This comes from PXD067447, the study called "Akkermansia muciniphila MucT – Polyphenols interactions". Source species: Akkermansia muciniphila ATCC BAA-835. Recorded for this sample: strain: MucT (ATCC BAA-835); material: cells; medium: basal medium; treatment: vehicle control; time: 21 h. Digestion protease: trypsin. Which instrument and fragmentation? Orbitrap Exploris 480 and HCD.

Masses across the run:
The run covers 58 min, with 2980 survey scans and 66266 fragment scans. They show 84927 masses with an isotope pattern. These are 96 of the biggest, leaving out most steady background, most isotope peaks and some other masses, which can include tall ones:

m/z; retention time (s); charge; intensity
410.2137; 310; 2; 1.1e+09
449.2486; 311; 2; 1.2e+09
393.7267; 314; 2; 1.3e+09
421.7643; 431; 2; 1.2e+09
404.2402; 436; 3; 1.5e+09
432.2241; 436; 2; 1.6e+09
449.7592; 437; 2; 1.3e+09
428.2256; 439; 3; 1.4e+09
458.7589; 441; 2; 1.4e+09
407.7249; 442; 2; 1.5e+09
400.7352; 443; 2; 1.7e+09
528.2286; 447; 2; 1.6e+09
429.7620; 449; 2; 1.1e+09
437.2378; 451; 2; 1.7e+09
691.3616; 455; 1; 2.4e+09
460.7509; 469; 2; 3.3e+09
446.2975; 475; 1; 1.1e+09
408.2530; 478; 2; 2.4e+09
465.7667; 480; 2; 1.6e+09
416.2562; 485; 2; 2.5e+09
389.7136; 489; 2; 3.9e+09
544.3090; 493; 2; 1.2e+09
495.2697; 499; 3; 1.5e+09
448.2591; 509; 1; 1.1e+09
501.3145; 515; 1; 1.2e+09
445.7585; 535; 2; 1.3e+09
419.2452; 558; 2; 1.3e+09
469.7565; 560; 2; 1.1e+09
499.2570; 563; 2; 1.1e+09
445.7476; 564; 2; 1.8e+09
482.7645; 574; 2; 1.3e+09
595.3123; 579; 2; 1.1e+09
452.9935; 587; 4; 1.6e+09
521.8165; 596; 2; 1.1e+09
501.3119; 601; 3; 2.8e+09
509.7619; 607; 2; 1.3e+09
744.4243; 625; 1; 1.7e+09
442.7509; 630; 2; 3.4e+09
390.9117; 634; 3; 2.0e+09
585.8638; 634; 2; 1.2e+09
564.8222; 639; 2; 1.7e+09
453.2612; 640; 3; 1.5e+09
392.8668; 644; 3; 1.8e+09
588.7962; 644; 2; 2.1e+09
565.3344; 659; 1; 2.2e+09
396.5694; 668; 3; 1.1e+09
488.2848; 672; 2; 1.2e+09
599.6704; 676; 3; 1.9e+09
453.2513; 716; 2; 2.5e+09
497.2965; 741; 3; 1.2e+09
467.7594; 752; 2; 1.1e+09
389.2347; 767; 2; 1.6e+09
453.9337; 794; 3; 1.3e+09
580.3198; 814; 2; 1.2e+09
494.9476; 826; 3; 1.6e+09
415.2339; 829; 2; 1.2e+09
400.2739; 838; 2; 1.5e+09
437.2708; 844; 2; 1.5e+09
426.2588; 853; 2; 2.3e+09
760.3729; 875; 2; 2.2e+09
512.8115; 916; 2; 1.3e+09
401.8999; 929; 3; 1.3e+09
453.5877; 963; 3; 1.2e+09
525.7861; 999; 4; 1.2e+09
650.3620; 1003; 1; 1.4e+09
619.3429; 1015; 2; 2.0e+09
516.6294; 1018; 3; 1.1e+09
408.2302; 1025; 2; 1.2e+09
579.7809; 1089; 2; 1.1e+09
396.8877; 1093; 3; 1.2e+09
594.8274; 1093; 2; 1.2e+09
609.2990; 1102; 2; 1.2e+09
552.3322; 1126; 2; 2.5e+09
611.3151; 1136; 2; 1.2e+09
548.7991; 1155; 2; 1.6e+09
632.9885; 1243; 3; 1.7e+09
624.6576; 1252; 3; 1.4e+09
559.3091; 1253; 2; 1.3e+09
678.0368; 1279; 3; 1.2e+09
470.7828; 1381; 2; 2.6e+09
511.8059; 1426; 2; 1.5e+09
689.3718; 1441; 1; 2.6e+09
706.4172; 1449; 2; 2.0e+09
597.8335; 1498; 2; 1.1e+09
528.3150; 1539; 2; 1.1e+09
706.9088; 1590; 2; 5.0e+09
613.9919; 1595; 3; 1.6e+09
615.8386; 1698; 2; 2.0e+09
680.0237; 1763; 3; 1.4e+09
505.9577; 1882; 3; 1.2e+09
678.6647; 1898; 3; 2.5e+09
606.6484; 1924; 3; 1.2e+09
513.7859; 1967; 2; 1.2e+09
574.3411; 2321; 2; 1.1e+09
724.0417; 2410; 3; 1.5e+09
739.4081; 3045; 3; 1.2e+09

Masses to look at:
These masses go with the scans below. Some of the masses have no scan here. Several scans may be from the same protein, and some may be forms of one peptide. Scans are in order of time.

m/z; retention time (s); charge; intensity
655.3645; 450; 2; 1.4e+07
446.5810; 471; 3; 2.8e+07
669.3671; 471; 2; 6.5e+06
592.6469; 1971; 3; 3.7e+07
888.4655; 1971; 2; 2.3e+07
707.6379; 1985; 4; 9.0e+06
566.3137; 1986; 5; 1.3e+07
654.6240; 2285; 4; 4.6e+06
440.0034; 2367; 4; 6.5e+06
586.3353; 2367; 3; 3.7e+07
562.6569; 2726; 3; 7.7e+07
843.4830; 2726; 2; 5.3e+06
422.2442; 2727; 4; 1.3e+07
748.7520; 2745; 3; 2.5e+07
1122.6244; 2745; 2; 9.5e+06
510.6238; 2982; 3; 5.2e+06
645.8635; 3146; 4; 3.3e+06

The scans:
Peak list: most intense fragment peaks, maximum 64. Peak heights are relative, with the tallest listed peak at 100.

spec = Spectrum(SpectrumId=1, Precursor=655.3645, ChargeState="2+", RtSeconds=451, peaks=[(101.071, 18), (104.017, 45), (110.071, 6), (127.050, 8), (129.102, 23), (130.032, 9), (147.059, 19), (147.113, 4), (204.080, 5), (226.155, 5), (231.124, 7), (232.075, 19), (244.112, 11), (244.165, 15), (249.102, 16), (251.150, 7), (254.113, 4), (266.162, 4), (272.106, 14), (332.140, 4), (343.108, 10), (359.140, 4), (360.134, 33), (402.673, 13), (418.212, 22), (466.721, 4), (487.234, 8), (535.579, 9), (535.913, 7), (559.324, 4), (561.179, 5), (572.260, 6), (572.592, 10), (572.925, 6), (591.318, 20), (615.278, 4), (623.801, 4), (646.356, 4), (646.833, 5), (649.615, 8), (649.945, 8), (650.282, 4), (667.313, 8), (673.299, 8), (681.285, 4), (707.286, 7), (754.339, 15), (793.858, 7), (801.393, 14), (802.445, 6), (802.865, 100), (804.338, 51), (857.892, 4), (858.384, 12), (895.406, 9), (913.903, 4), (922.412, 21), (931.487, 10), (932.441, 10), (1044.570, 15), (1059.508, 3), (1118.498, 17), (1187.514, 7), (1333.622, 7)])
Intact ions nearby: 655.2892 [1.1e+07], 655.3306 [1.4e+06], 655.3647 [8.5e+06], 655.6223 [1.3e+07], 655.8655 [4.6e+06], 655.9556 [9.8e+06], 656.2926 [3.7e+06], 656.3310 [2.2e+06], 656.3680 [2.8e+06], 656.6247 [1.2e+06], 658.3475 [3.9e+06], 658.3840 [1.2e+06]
Suggested sequence: KHIEKDAALER
How sure: fairly confident, 90%
Peak annotations: 559.32 [y5], 802.45 [y7 +KD], 931.49 [y8 +E], 1044.57 [y9 +I], 591.32 [y10++ +H], 266.16 [b2 +KH], 646.36 [parent-H2O++], 110.07 [imm H]

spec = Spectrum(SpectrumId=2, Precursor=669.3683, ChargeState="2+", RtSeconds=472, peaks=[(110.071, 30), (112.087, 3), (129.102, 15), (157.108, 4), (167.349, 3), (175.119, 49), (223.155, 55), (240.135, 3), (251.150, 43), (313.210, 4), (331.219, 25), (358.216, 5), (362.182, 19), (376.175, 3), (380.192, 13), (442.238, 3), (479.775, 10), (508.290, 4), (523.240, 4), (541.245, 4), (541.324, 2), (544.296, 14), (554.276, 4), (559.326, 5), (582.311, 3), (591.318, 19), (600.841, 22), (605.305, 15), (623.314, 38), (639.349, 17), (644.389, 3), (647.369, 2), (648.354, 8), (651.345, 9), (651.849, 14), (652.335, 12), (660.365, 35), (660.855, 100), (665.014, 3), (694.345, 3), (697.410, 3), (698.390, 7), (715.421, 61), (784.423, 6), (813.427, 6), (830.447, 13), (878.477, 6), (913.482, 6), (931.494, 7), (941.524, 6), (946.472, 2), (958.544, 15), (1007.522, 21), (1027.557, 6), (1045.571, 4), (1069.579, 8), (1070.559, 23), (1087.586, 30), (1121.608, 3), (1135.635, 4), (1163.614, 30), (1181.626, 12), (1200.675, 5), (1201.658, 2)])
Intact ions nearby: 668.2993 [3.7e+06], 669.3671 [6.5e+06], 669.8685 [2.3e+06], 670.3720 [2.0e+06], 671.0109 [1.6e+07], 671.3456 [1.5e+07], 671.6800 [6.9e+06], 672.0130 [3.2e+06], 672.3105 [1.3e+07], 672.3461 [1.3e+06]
Suggested sequence: HIEKDAALERR
How sure: confident, 99%
Peak annotations: 175.12 [y1 +R], 331.22 [y2 +R], 644.39 [y5 +ALE], 715.42 [y6 +A], 358.22 [y6++], 830.45 [y7 +D], 958.54 [y8 +K], 479.78 [y8++], 1087.59 [y9 +E], 544.30 [y9++], 1200.68 [y10 +I], 600.84 [y10++], 251.15 [b2 +HI], 380.19 [b3 +E], 508.29 [b4 +K], 623.31 [b5 +D], 694.35 [b6 +A], 878.48 [b8 +AL], 1007.52 [b9 +E], 1163.61 [b10 +R], 582.31 [b10++], 157.11 [y1-H2O], 313.21 [y2-H2O], 697.41 [y6-H2O], 698.39 [y6-NH3], 813.43 [y7-NH3], 941.52 [y8-NH3], 1069.58 [y9-H2O], 1070.56 [y9-NH3], 362.18 [b3-H2O], 605.31 [b5-H2O], 223.16 [a2], 660.37 [parent-H2O++], 660.86 [parent-NH3++], 110.07 [imm H], 112.09 [imm R-NH3]

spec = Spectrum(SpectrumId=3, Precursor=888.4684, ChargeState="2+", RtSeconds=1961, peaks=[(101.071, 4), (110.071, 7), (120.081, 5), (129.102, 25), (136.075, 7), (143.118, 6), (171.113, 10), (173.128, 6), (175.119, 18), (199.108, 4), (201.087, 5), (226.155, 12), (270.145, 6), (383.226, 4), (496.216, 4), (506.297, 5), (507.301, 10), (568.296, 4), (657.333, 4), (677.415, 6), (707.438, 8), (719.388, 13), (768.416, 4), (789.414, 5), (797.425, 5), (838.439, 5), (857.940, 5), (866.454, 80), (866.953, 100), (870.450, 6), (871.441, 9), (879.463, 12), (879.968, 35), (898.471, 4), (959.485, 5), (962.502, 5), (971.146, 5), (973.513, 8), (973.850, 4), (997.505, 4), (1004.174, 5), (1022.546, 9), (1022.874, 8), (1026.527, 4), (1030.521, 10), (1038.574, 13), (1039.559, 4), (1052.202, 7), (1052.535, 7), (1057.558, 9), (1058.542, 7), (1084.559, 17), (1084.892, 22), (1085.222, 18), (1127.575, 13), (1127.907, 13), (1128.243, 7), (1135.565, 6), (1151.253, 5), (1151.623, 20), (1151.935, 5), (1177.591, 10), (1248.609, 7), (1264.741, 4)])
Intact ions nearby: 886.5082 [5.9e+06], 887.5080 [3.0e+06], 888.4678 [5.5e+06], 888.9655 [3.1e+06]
Suggested sequence: TPALQAFGRDMTQLAR
How sure: fairly confident, 90%
Peak annotations: 175.12 [y1 +R], 719.39 [y6], 789.41 [y14++], 199.11 [b2 +TP], 270.15 [b3 +A], 383.23 [b4 +L], 1248.61 [y11-NH3], 171.11 [a2], 879.46 [parent-H2O++], 101.07 [imm Q], 120.08 [imm F]

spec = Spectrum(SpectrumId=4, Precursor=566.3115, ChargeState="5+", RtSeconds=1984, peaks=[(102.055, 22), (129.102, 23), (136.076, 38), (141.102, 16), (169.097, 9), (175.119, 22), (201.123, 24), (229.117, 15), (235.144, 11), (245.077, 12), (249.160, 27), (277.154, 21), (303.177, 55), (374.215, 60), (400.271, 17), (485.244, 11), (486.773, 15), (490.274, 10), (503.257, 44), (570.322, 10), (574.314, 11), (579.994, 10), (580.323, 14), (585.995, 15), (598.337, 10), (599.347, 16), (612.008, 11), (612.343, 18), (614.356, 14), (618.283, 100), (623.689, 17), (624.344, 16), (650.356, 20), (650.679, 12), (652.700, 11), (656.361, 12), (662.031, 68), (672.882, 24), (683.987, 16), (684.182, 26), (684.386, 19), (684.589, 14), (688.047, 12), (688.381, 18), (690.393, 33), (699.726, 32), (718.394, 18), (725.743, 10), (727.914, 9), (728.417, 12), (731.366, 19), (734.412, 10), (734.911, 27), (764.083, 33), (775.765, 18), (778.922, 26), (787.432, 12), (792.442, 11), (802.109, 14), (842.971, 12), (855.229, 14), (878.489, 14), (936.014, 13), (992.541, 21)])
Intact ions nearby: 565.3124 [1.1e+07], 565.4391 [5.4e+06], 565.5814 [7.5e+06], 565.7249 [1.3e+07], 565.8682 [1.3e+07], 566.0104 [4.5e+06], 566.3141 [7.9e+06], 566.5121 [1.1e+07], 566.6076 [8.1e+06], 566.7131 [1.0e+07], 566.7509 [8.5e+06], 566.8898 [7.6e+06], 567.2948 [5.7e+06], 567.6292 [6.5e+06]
Suggested sequence: LSHRYLTGRFLPDKAIDILDEAGAR
How sure: confident, 99%
Peak annotations: 175.12 [y1 +R], 303.18 [y3 +GA], 374.22 [y4 +A], 503.26 [y5 +E], 618.28 [y6 +D], 731.37 [y7 +L], 201.12 [b2 +LS], 672.88 [b11++], 778.92 [b13++ +PD], 842.97 [b14++ +K], 878.49 [b15++ +A], 586.00 [b15+++], 623.69 [b16+++ +I], 992.54 [b17++ +D], 662.03 [b17+++], 699.73 [b18+++ +I], 775.77 [b20+++ +LD], 485.24 [y5-H2O], 229.12 [int(ID)], 245.08 [int(DE)], 249.16 [int(YL-CO)], 277.15 [int(YL)], 102.06 [imm E], 136.08 [imm Y]

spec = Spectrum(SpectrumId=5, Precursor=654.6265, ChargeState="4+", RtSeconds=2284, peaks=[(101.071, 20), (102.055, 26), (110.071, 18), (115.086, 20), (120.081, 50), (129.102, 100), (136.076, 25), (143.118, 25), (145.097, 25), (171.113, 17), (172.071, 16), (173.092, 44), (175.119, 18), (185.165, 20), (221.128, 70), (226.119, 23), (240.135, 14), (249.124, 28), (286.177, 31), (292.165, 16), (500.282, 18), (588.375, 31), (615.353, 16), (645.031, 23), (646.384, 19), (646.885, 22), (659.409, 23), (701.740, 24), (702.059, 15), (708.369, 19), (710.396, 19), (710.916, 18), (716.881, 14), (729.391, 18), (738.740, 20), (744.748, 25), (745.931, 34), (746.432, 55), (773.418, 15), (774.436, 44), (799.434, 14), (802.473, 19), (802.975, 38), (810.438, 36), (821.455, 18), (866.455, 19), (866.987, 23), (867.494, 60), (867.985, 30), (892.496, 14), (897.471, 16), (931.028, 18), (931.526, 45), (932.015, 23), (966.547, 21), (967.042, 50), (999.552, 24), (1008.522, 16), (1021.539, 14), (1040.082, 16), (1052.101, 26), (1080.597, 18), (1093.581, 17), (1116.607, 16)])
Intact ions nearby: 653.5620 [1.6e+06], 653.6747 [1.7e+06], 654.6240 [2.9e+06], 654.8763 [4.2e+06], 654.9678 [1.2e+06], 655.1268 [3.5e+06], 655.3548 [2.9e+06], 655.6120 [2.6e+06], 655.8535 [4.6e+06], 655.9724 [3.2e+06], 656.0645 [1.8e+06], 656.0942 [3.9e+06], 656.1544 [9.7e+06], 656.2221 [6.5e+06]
Suggested sequence: TAIVEGLAQEIAQGHVPELLRSKR
How sure: fairly confident, 90%
Peak annotations: 175.12 [y1 +R], 646.38 [y11++], 745.93 [y13++ +AQ], 802.47 [y14++ +I], 866.99 [y15++ +E], 931.03 [y16++ +Q], 966.55 [y17++ +A], 173.09 [b2 +TA], 286.18 [b3 +I], 866.46 [b9-NH3], 145.10 [a2], 101.07 [imm Q], 102.06 [imm E], 110.07 [imm H], 646.89 [y11++ M+1], 746.43 [y13++ M+1]

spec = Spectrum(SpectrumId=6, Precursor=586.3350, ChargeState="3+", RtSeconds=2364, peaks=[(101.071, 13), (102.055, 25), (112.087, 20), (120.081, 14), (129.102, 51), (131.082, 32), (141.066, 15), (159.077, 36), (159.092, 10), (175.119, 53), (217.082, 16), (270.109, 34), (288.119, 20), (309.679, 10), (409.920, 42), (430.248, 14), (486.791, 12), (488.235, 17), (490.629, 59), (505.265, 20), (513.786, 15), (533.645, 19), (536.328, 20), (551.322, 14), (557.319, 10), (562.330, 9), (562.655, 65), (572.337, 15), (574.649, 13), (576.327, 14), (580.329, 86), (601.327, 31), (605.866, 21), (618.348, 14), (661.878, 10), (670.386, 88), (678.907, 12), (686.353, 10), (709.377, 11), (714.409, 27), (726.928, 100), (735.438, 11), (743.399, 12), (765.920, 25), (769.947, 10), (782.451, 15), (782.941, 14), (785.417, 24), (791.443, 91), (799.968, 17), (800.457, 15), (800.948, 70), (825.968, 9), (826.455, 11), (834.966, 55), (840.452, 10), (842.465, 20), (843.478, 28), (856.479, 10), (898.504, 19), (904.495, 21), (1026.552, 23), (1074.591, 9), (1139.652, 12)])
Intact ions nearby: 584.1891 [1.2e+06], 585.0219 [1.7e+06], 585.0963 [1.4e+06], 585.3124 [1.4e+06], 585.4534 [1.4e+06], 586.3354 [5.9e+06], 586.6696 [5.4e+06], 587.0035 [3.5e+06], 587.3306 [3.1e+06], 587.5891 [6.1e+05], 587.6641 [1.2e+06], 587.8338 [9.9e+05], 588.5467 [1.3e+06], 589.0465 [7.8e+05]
Suggested sequence: ASEIERVIQILC(pam)RR
How sure: leaning, 75%
Peak annotations: 175.12 [y1 +R], 505.27 [y3 +C(pam)R], 618.35 [y4 +L], 309.68 [y4++], 430.25 [y6++ +QI], 486.79 [y7++ +I], 536.33 [y8++ +V], 678.91 [y10++ +ER], 735.44 [y11++ +I], 490.63 [y11+++], 799.97 [y12++ +E], 533.65 [y12+++], 843.48 [y13++ +S], 562.66 [y13+++], 159.08 [b2 +AS], 288.12 [b3 +E], 686.35 [b6 +IER], 785.42 [b7 +V], 898.50 [b8 +I], 1026.55 [b9 +Q], 513.79 [b9++], 1139.65 [b10 +I], 488.24 [y3-NH3], 601.33 [y4-NH3], 714.41 [y5-NH3], 842.47 [y6-NH3], 605.87 [y9-NH3++], 670.39 [y10-NH3++], 726.93 [y11-NH3++], 791.44 [y12-NH3++], 834.97 [y13-NH3++], 141.07 [b2-H2O], 270.11 [b3-H2O], 782.94 [b13-H2O++], 131.08 [a2], 580.33 [parent-H2O+++], 217.08 [int(SE)], 101.07 [imm Q], 102.06 [imm E], 112.09 [imm R-NH3]

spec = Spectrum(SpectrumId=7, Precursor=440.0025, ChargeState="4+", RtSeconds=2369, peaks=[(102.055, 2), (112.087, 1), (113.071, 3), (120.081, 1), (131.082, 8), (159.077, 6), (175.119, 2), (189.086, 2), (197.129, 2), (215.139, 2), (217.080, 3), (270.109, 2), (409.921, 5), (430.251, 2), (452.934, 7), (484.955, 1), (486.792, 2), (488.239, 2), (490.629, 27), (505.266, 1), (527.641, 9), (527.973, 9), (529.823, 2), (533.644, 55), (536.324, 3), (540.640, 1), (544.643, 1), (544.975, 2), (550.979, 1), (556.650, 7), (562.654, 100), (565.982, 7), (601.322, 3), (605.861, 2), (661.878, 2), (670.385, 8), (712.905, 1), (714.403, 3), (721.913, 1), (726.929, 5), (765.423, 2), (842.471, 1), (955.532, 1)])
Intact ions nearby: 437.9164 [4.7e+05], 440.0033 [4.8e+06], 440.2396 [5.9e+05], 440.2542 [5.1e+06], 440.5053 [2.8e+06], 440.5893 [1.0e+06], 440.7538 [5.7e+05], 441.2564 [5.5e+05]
Suggested sequence: ASEIERVIQILC(pam)RR
How sure: leaning, 75%
Peak annotations: 175.12 [y1 +R], 505.27 [y3 +C(pam)R], 430.25 [y6++ +QIL], 486.79 [y7++ +I], 536.32 [y8++ +V], 409.92 [y9+++ +R], 452.93 [y10+++ +E], 490.63 [y11+++ +I], 533.64 [y12+++ +E], 562.65 [y13+++ +S], 159.08 [b2 +AS], 488.24 [y3-NH3], 601.32 [y4-NH3], 714.40 [y5-NH3], 842.47 [y6-NH3], 605.86 [y9-NH3++], 670.39 [y10-NH3++], 726.93 [y11-NH3++], 270.11 [b3-H2O], 131.08 [a2], 189.09 [int(SE-CO)], 217.08 [int(SE)], 102.06 [imm E], 112.09 [imm R-NH3]

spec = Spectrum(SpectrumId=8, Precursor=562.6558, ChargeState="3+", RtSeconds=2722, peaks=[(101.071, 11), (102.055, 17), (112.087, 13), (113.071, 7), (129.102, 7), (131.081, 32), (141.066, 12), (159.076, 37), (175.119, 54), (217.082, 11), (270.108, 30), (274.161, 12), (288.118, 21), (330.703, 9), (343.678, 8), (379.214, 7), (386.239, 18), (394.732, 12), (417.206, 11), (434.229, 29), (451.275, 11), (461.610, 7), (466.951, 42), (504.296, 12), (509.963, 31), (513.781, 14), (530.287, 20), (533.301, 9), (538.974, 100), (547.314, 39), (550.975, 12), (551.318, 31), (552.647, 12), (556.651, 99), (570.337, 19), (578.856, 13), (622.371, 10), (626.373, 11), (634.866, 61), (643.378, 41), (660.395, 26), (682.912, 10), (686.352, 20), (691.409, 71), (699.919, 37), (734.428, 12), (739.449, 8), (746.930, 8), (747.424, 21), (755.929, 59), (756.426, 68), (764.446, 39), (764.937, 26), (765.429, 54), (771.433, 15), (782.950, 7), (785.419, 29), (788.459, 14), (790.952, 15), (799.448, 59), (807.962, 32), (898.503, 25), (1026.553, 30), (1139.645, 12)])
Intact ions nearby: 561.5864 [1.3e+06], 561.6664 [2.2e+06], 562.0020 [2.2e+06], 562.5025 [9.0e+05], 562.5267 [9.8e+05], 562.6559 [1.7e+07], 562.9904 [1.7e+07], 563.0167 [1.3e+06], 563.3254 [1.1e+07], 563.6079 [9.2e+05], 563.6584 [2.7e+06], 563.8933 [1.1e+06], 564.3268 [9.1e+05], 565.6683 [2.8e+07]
Suggested sequence: ASEIERVIQILCRR
How sure: confident, 99%
Peak annotations: 175.12 [y1 +R], 434.23 [y3 +CR], 547.31 [y4 +L], 274.16 [y4++], 660.40 [y5 +I], 330.70 [y5++], 788.46 [y6 +Q], 394.73 [y6++], 451.28 [y7++ +I], 578.86 [y9++ +RV], 643.38 [y10++ +E], 699.92 [y11++ +I], 466.95 [y11+++], 764.45 [y12++ +E], 509.96 [y12+++], 807.96 [y13++ +S], 538.97 [y13+++], 159.08 [b2 +AS], 288.12 [b3 +E], 686.35 [b6 +IER], 343.68 [b6++], 785.42 [b7 +V], 898.50 [b8 +I], 1026.55 [b9 +Q], 513.78 [b9++], 1139.65 [b10 +I], 756.43 [b13++ +LCR], 417.21 [y3-NH3], 530.29 [y4-NH3], 771.43 [y6-NH3], 570.34 [y9-NH3++], 634.87 [y10-NH3++], 691.41 [y11-NH3++], 755.93 [y12-NH3++], 799.45 [y13-NH3++], 141.07 [b2-H2O], 270.11 [b3-H2O], 747.42 [b13-H2O++], 131.08 [a2], 556.65 [parent-H2O+++], 217.08 [int(SE)], 101.07 [imm Q], 102.06 [imm E], 112.09 [imm R-NH3]

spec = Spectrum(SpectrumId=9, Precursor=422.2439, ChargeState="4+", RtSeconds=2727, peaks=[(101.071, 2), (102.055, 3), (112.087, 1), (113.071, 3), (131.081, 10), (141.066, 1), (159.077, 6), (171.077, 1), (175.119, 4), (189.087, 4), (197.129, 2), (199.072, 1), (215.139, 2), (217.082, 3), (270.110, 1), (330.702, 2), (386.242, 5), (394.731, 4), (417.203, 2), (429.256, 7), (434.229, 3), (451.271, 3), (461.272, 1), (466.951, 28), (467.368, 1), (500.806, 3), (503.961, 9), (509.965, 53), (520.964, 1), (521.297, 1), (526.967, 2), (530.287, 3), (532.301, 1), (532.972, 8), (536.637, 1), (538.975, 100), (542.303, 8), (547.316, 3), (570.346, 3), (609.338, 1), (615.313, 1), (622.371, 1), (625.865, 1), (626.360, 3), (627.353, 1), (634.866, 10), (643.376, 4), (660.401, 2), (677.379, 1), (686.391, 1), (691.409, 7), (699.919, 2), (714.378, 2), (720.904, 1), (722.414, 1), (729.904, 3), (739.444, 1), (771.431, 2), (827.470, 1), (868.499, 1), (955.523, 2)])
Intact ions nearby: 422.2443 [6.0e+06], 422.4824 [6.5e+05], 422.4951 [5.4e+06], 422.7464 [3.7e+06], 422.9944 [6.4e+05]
Same neutral mass as scan 8, in a different charge state and at about the same time. Shared peaks include scan 8's y5++, y6++, y7++, y10++, y11++, y11+++, y12+++ and y13+++.
Suggested sequence: ASEIERVIQILCRR
How sure: confident, 99%
Peak annotations: 175.12 [y1 +R], 434.23 [y3 +CR], 547.32 [y4 +L], 660.40 [y5 +I], 330.70 [y5++], 394.73 [y6++ +Q], 451.27 [y7++ +I], 500.81 [y8++ +V], 386.24 [y9+++ +R], 643.38 [y10++ +E], 429.26 [y10+++], 699.92 [y11++ +I], 466.95 [y11+++], 509.97 [y12+++ +E], 538.98 [y13+++ +S], 159.08 [b2 +AS], 417.20 [y3-NH3], 530.29 [y4-NH3], 771.43 [y6-NH3], 570.35 [y9-NH3++], 634.87 [y10-NH3++], 691.41 [y11-NH3++], 141.07 [b2-H2O], 270.11 [b3-H2O], 131.08 [a2], 189.09 [int(SE-CO)], 199.07 [int(SE-H2O)], 217.08 [int(SE)], 101.07 [imm Q], 102.06 [imm E], 112.09 [imm R-NH3]

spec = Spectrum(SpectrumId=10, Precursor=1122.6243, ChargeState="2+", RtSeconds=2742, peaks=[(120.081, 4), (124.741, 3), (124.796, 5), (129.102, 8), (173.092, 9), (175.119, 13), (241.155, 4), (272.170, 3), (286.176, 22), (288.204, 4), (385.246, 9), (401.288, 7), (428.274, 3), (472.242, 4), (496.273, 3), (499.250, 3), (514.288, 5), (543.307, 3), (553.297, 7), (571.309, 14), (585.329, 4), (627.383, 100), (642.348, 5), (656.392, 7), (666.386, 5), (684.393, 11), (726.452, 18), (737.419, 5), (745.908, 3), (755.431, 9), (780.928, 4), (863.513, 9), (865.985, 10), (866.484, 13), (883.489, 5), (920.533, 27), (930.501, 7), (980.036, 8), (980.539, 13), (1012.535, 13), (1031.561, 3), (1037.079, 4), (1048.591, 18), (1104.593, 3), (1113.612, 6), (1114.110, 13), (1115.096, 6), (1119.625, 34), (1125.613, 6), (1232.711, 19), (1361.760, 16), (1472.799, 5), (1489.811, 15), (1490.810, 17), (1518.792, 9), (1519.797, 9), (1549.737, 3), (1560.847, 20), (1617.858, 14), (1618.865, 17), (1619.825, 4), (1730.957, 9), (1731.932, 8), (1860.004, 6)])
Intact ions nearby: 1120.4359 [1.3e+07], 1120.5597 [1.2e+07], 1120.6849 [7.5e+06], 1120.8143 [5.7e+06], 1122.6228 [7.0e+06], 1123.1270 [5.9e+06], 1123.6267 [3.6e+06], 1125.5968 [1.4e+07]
Against scan 5, the neutral mass is about 371.24 Da lighter. Shared peaks include scan 5's b2, b3 and y1. Shifted by that mass, divided by the ion's charge: scan 5's y17++ to 780.93 (y14++ here).
Suggested sequence: TAIVEGLAQEIAQGHVPELLR
How sure: confident, 99%
Peak annotations: 175.12 [y1 +R], 288.20 [y2 +L], 401.29 [y3 +L], 627.38 [y5 +PE], 726.45 [y6 +V], 863.51 [y7 +H], 920.53 [y8 +G], 1048.59 [y9 +Q], 1119.63 [y10 +A], 1232.71 [y11 +I], 1361.76 [y12 +E], 1489.81 [y13 +Q], 1560.85 [y14 +A], 780.93 [y14++], 1730.96 [y16 +GL], 865.99 [y16++], 1860.00 [y17 +E], 930.50 [y17++], 980.04 [y18++ +V], 173.09 [b2 +TA], 286.18 [b3 +I], 385.25 [b4 +V], 514.29 [b5 +E], 571.31 [b6 +G], 684.39 [b7 +L], 755.43 [b8 +A], 883.49 [b9 +Q], 1012.54 [b10 +E], 1125.61 [b11 +I], 1518.79 [b15], 1617.86 [b16 +V], 1031.56 [y9-NH3], 1472.80 [y13-NH3], 496.27 [b5-H2O], 553.30 [b6-H2O], 666.39 [b7-H2O], 737.42 [b8-H2O], 1113.61 [parent-H2O++], 1114.11 [parent-NH3++], 866.48 [y16++ M+1], 980.54 [y18++ M+1], 1490.81 [y13 M+1], 1519.80 [b15 M+1], 1618.87 [b16 M+1]

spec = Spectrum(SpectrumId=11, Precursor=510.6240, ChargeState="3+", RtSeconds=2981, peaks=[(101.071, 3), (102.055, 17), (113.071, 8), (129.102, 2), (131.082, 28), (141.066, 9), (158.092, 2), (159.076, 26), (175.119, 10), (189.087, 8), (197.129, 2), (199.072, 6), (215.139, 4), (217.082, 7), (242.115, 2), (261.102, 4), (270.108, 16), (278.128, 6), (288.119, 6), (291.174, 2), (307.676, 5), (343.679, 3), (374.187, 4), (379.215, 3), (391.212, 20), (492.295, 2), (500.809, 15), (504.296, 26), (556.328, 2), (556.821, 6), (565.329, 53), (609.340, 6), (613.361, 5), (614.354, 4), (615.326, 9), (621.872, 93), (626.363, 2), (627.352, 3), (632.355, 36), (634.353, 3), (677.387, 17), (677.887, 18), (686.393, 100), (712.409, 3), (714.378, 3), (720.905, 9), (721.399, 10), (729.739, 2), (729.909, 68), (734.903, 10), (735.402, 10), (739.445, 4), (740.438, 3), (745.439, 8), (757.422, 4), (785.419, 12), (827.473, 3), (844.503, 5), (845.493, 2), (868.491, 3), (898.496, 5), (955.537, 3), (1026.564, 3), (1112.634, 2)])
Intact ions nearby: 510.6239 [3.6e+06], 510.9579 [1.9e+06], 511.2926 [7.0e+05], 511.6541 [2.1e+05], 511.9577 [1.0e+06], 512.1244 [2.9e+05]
Compared with scan 8, this peptide measures about 156.10 Da lighter. Shared peaks include that scan's b2, b3, b6++, b7, b8, b9 and y1. Moved by the same mass, divided by the ion's charge: that scan's y3 to 278.13 (y2 here), y4 to 391.21 (y3 here), y5 to 504.30 (y4 here), y6 to 632.36 (y5 here), y9++ to 500.81 (y8++ here).
Suggested sequence: ASEIERVIQILCR
How sure: confident, 99%
Peak annotations: 175.12 [y1 +R], 278.13 [y2 +C], 391.21 [y3 +L], 504.30 [y4 +I], 632.36 [y5 +Q], 745.44 [y6 +I], 844.50 [y7 +V], 500.81 [y8++ +R], 565.33 [y9++ +E], 621.87 [y10++ +I], 686.39 [y11++ +E], 729.91 [y12++ +S], 159.08 [b2 +AS], 288.12 [b3 +E], 343.68 [b6++ +IER], 785.42 [b7 +V], 898.50 [b8 +I], 1026.56 [b9 +Q], 158.09 [y1-NH3], 261.10 [y2-NH3], 374.19 [y3-NH3], 615.33 [y5-NH3], 827.47 [y7-NH3], 492.30 [y8-NH3++], 1112.63 [y9-NH3], 556.33 [y9-H2O++], 556.82 [y9-NH3++], 613.36 [y10-NH3++], 677.39 [y11-H2O++], 720.91 [y12-H2O++], 721.40 [y12-NH3++], 141.07 [b2-H2O], 270.11 [b3-H2O], 131.08 [a2], 757.42 [a7], 189.09 [int(SE-CO)], 199.07 [int(SE-H2O)], 217.08 [int(SE)], 101.07 [imm Q], 102.06 [imm E], 677.89 [y11-H2O++ M+1]

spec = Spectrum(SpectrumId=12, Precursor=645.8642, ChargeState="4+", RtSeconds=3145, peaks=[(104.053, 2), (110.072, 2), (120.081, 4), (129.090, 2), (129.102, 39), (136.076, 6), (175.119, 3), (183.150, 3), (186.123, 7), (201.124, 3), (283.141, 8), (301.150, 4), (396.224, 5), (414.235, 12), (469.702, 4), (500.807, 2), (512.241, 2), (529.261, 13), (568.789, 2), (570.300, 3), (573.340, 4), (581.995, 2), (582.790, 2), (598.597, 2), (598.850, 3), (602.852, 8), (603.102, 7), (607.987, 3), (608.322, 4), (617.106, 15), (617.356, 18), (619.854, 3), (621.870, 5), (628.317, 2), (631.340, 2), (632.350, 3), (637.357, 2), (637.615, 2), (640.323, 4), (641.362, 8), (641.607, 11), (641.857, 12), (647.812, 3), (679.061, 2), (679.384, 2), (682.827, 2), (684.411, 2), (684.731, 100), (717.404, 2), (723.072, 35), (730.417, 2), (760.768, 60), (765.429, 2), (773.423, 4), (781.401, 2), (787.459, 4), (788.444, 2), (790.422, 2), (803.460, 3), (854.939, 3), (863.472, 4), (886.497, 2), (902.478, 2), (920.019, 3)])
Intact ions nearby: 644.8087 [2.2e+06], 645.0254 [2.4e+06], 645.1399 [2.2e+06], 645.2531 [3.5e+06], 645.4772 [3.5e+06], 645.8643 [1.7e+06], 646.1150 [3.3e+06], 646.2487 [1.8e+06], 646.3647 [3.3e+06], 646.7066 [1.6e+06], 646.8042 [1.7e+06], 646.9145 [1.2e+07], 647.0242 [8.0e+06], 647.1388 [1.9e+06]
Compared with scan 11, the neutral mass is about 1050.58 Da heavier. The peaks in common include that scan's y1, y5, y8++ and y10++.
Suggested sequence: DGKLDPVIGRASEIERVIQILCR
How sure: fairly confident, 90%
Peak annotations: 175.12 [y1 +R], 632.35 [y5], 500.81 [y8++ +RVI], 621.87 [y10++ +IE], 765.43 [y13++ +ASE], 684.73 [y18+++], 723.07 [y19+++ +D], 760.77 [y20+++ +L], 803.46 [y21+++ +K], 602.85 [y21++++], 617.11 [y22++++ +G], 301.15 [b3 +DGK], 414.24 [b4 +L], 529.26 [b5 +D], 863.47 [y15-NH3++], 920.02 [y16-NH3++], 283.14 [b3-H2O], 396.22 [b4-H2O], 512.24 [b5-NH3], 641.36 [parent-H2O++++], 641.61 [parent-NH3++++], 186.12 [int(GK)], 603.10 [y21++++ M+1], 617.36 [y22++++ M+1], 641.86 [parent-NH3++++ M+1]

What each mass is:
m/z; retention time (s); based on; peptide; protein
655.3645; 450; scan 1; KHIEKDAALER; ATPase AAA-2 domain protein (B2ULB6)
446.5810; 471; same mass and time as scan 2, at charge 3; HIEKDAALERR; ATPase AAA-2 domain protein (B2ULB6)
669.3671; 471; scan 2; HIEKDAALERR; ATPase AAA-2 domain protein (B2ULB6)
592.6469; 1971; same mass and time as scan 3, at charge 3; TPALQAFGRDMTQLAR; ATPase AAA-2 domain protein (B2ULB6)
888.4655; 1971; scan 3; TPALQAFGRDMTQLAR; ATPase AAA-2 domain protein (B2ULB6)
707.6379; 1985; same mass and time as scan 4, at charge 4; LSHRYLTGRFLPDKAIDILDEAGAR; ATPase AAA-2 domain protein (B2ULB6)
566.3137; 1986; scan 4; LSHRYLTGRFLPDKAIDILDEAGAR; ATPase AAA-2 domain protein (B2ULB6)
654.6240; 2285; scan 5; TAIVEGLAQEIAQGHVPELLRSKR; ATPase AAA-2 domain protein (B2ULB6)
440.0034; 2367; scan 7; ASEIERVIQILC(pam)RR (uncertain); ATPase AAA-2 domain protein (B2ULB6), if the peptide is right
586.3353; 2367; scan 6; ASEIERVIQILC(pam)RR (uncertain); ATPase AAA-2 domain protein (B2ULB6), if the peptide is right
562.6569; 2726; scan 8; ASEIERVIQILCRR; ATPase AAA-2 domain protein (B2ULB6)
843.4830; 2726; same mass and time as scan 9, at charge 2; ASEIERVIQILCRR; ATPase AAA-2 domain protein (B2ULB6)
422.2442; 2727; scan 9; ASEIERVIQILCRR; ATPase AAA-2 domain protein (B2ULB6)
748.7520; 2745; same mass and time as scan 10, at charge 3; TAIVEGLAQEIAQGHVPELLR; ATPase AAA-2 domain protein (B2ULB6)
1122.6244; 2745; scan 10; TAIVEGLAQEIAQGHVPELLR; ATPase AAA-2 domain protein (B2ULB6)
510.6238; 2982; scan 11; ASEIERVIQILCR; ATPase AAA-2 domain protein (B2ULB6)
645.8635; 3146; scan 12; DGKLDPVIGRASEIERVIQILCR; ATPase AAA-2 domain protein (B2ULB6)

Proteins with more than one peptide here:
- Scans 1, 2, 3, 4, 5, 8, 9, 10, 11 and 12: 9 peptides of ATPase AAA-2 domain protein (Amuc_0059, B2ULB6). These scans cover residues 189-228, 244-267, 351-362 and 406-430 of its 860 residues. Scans 6 and 7 may belong here too.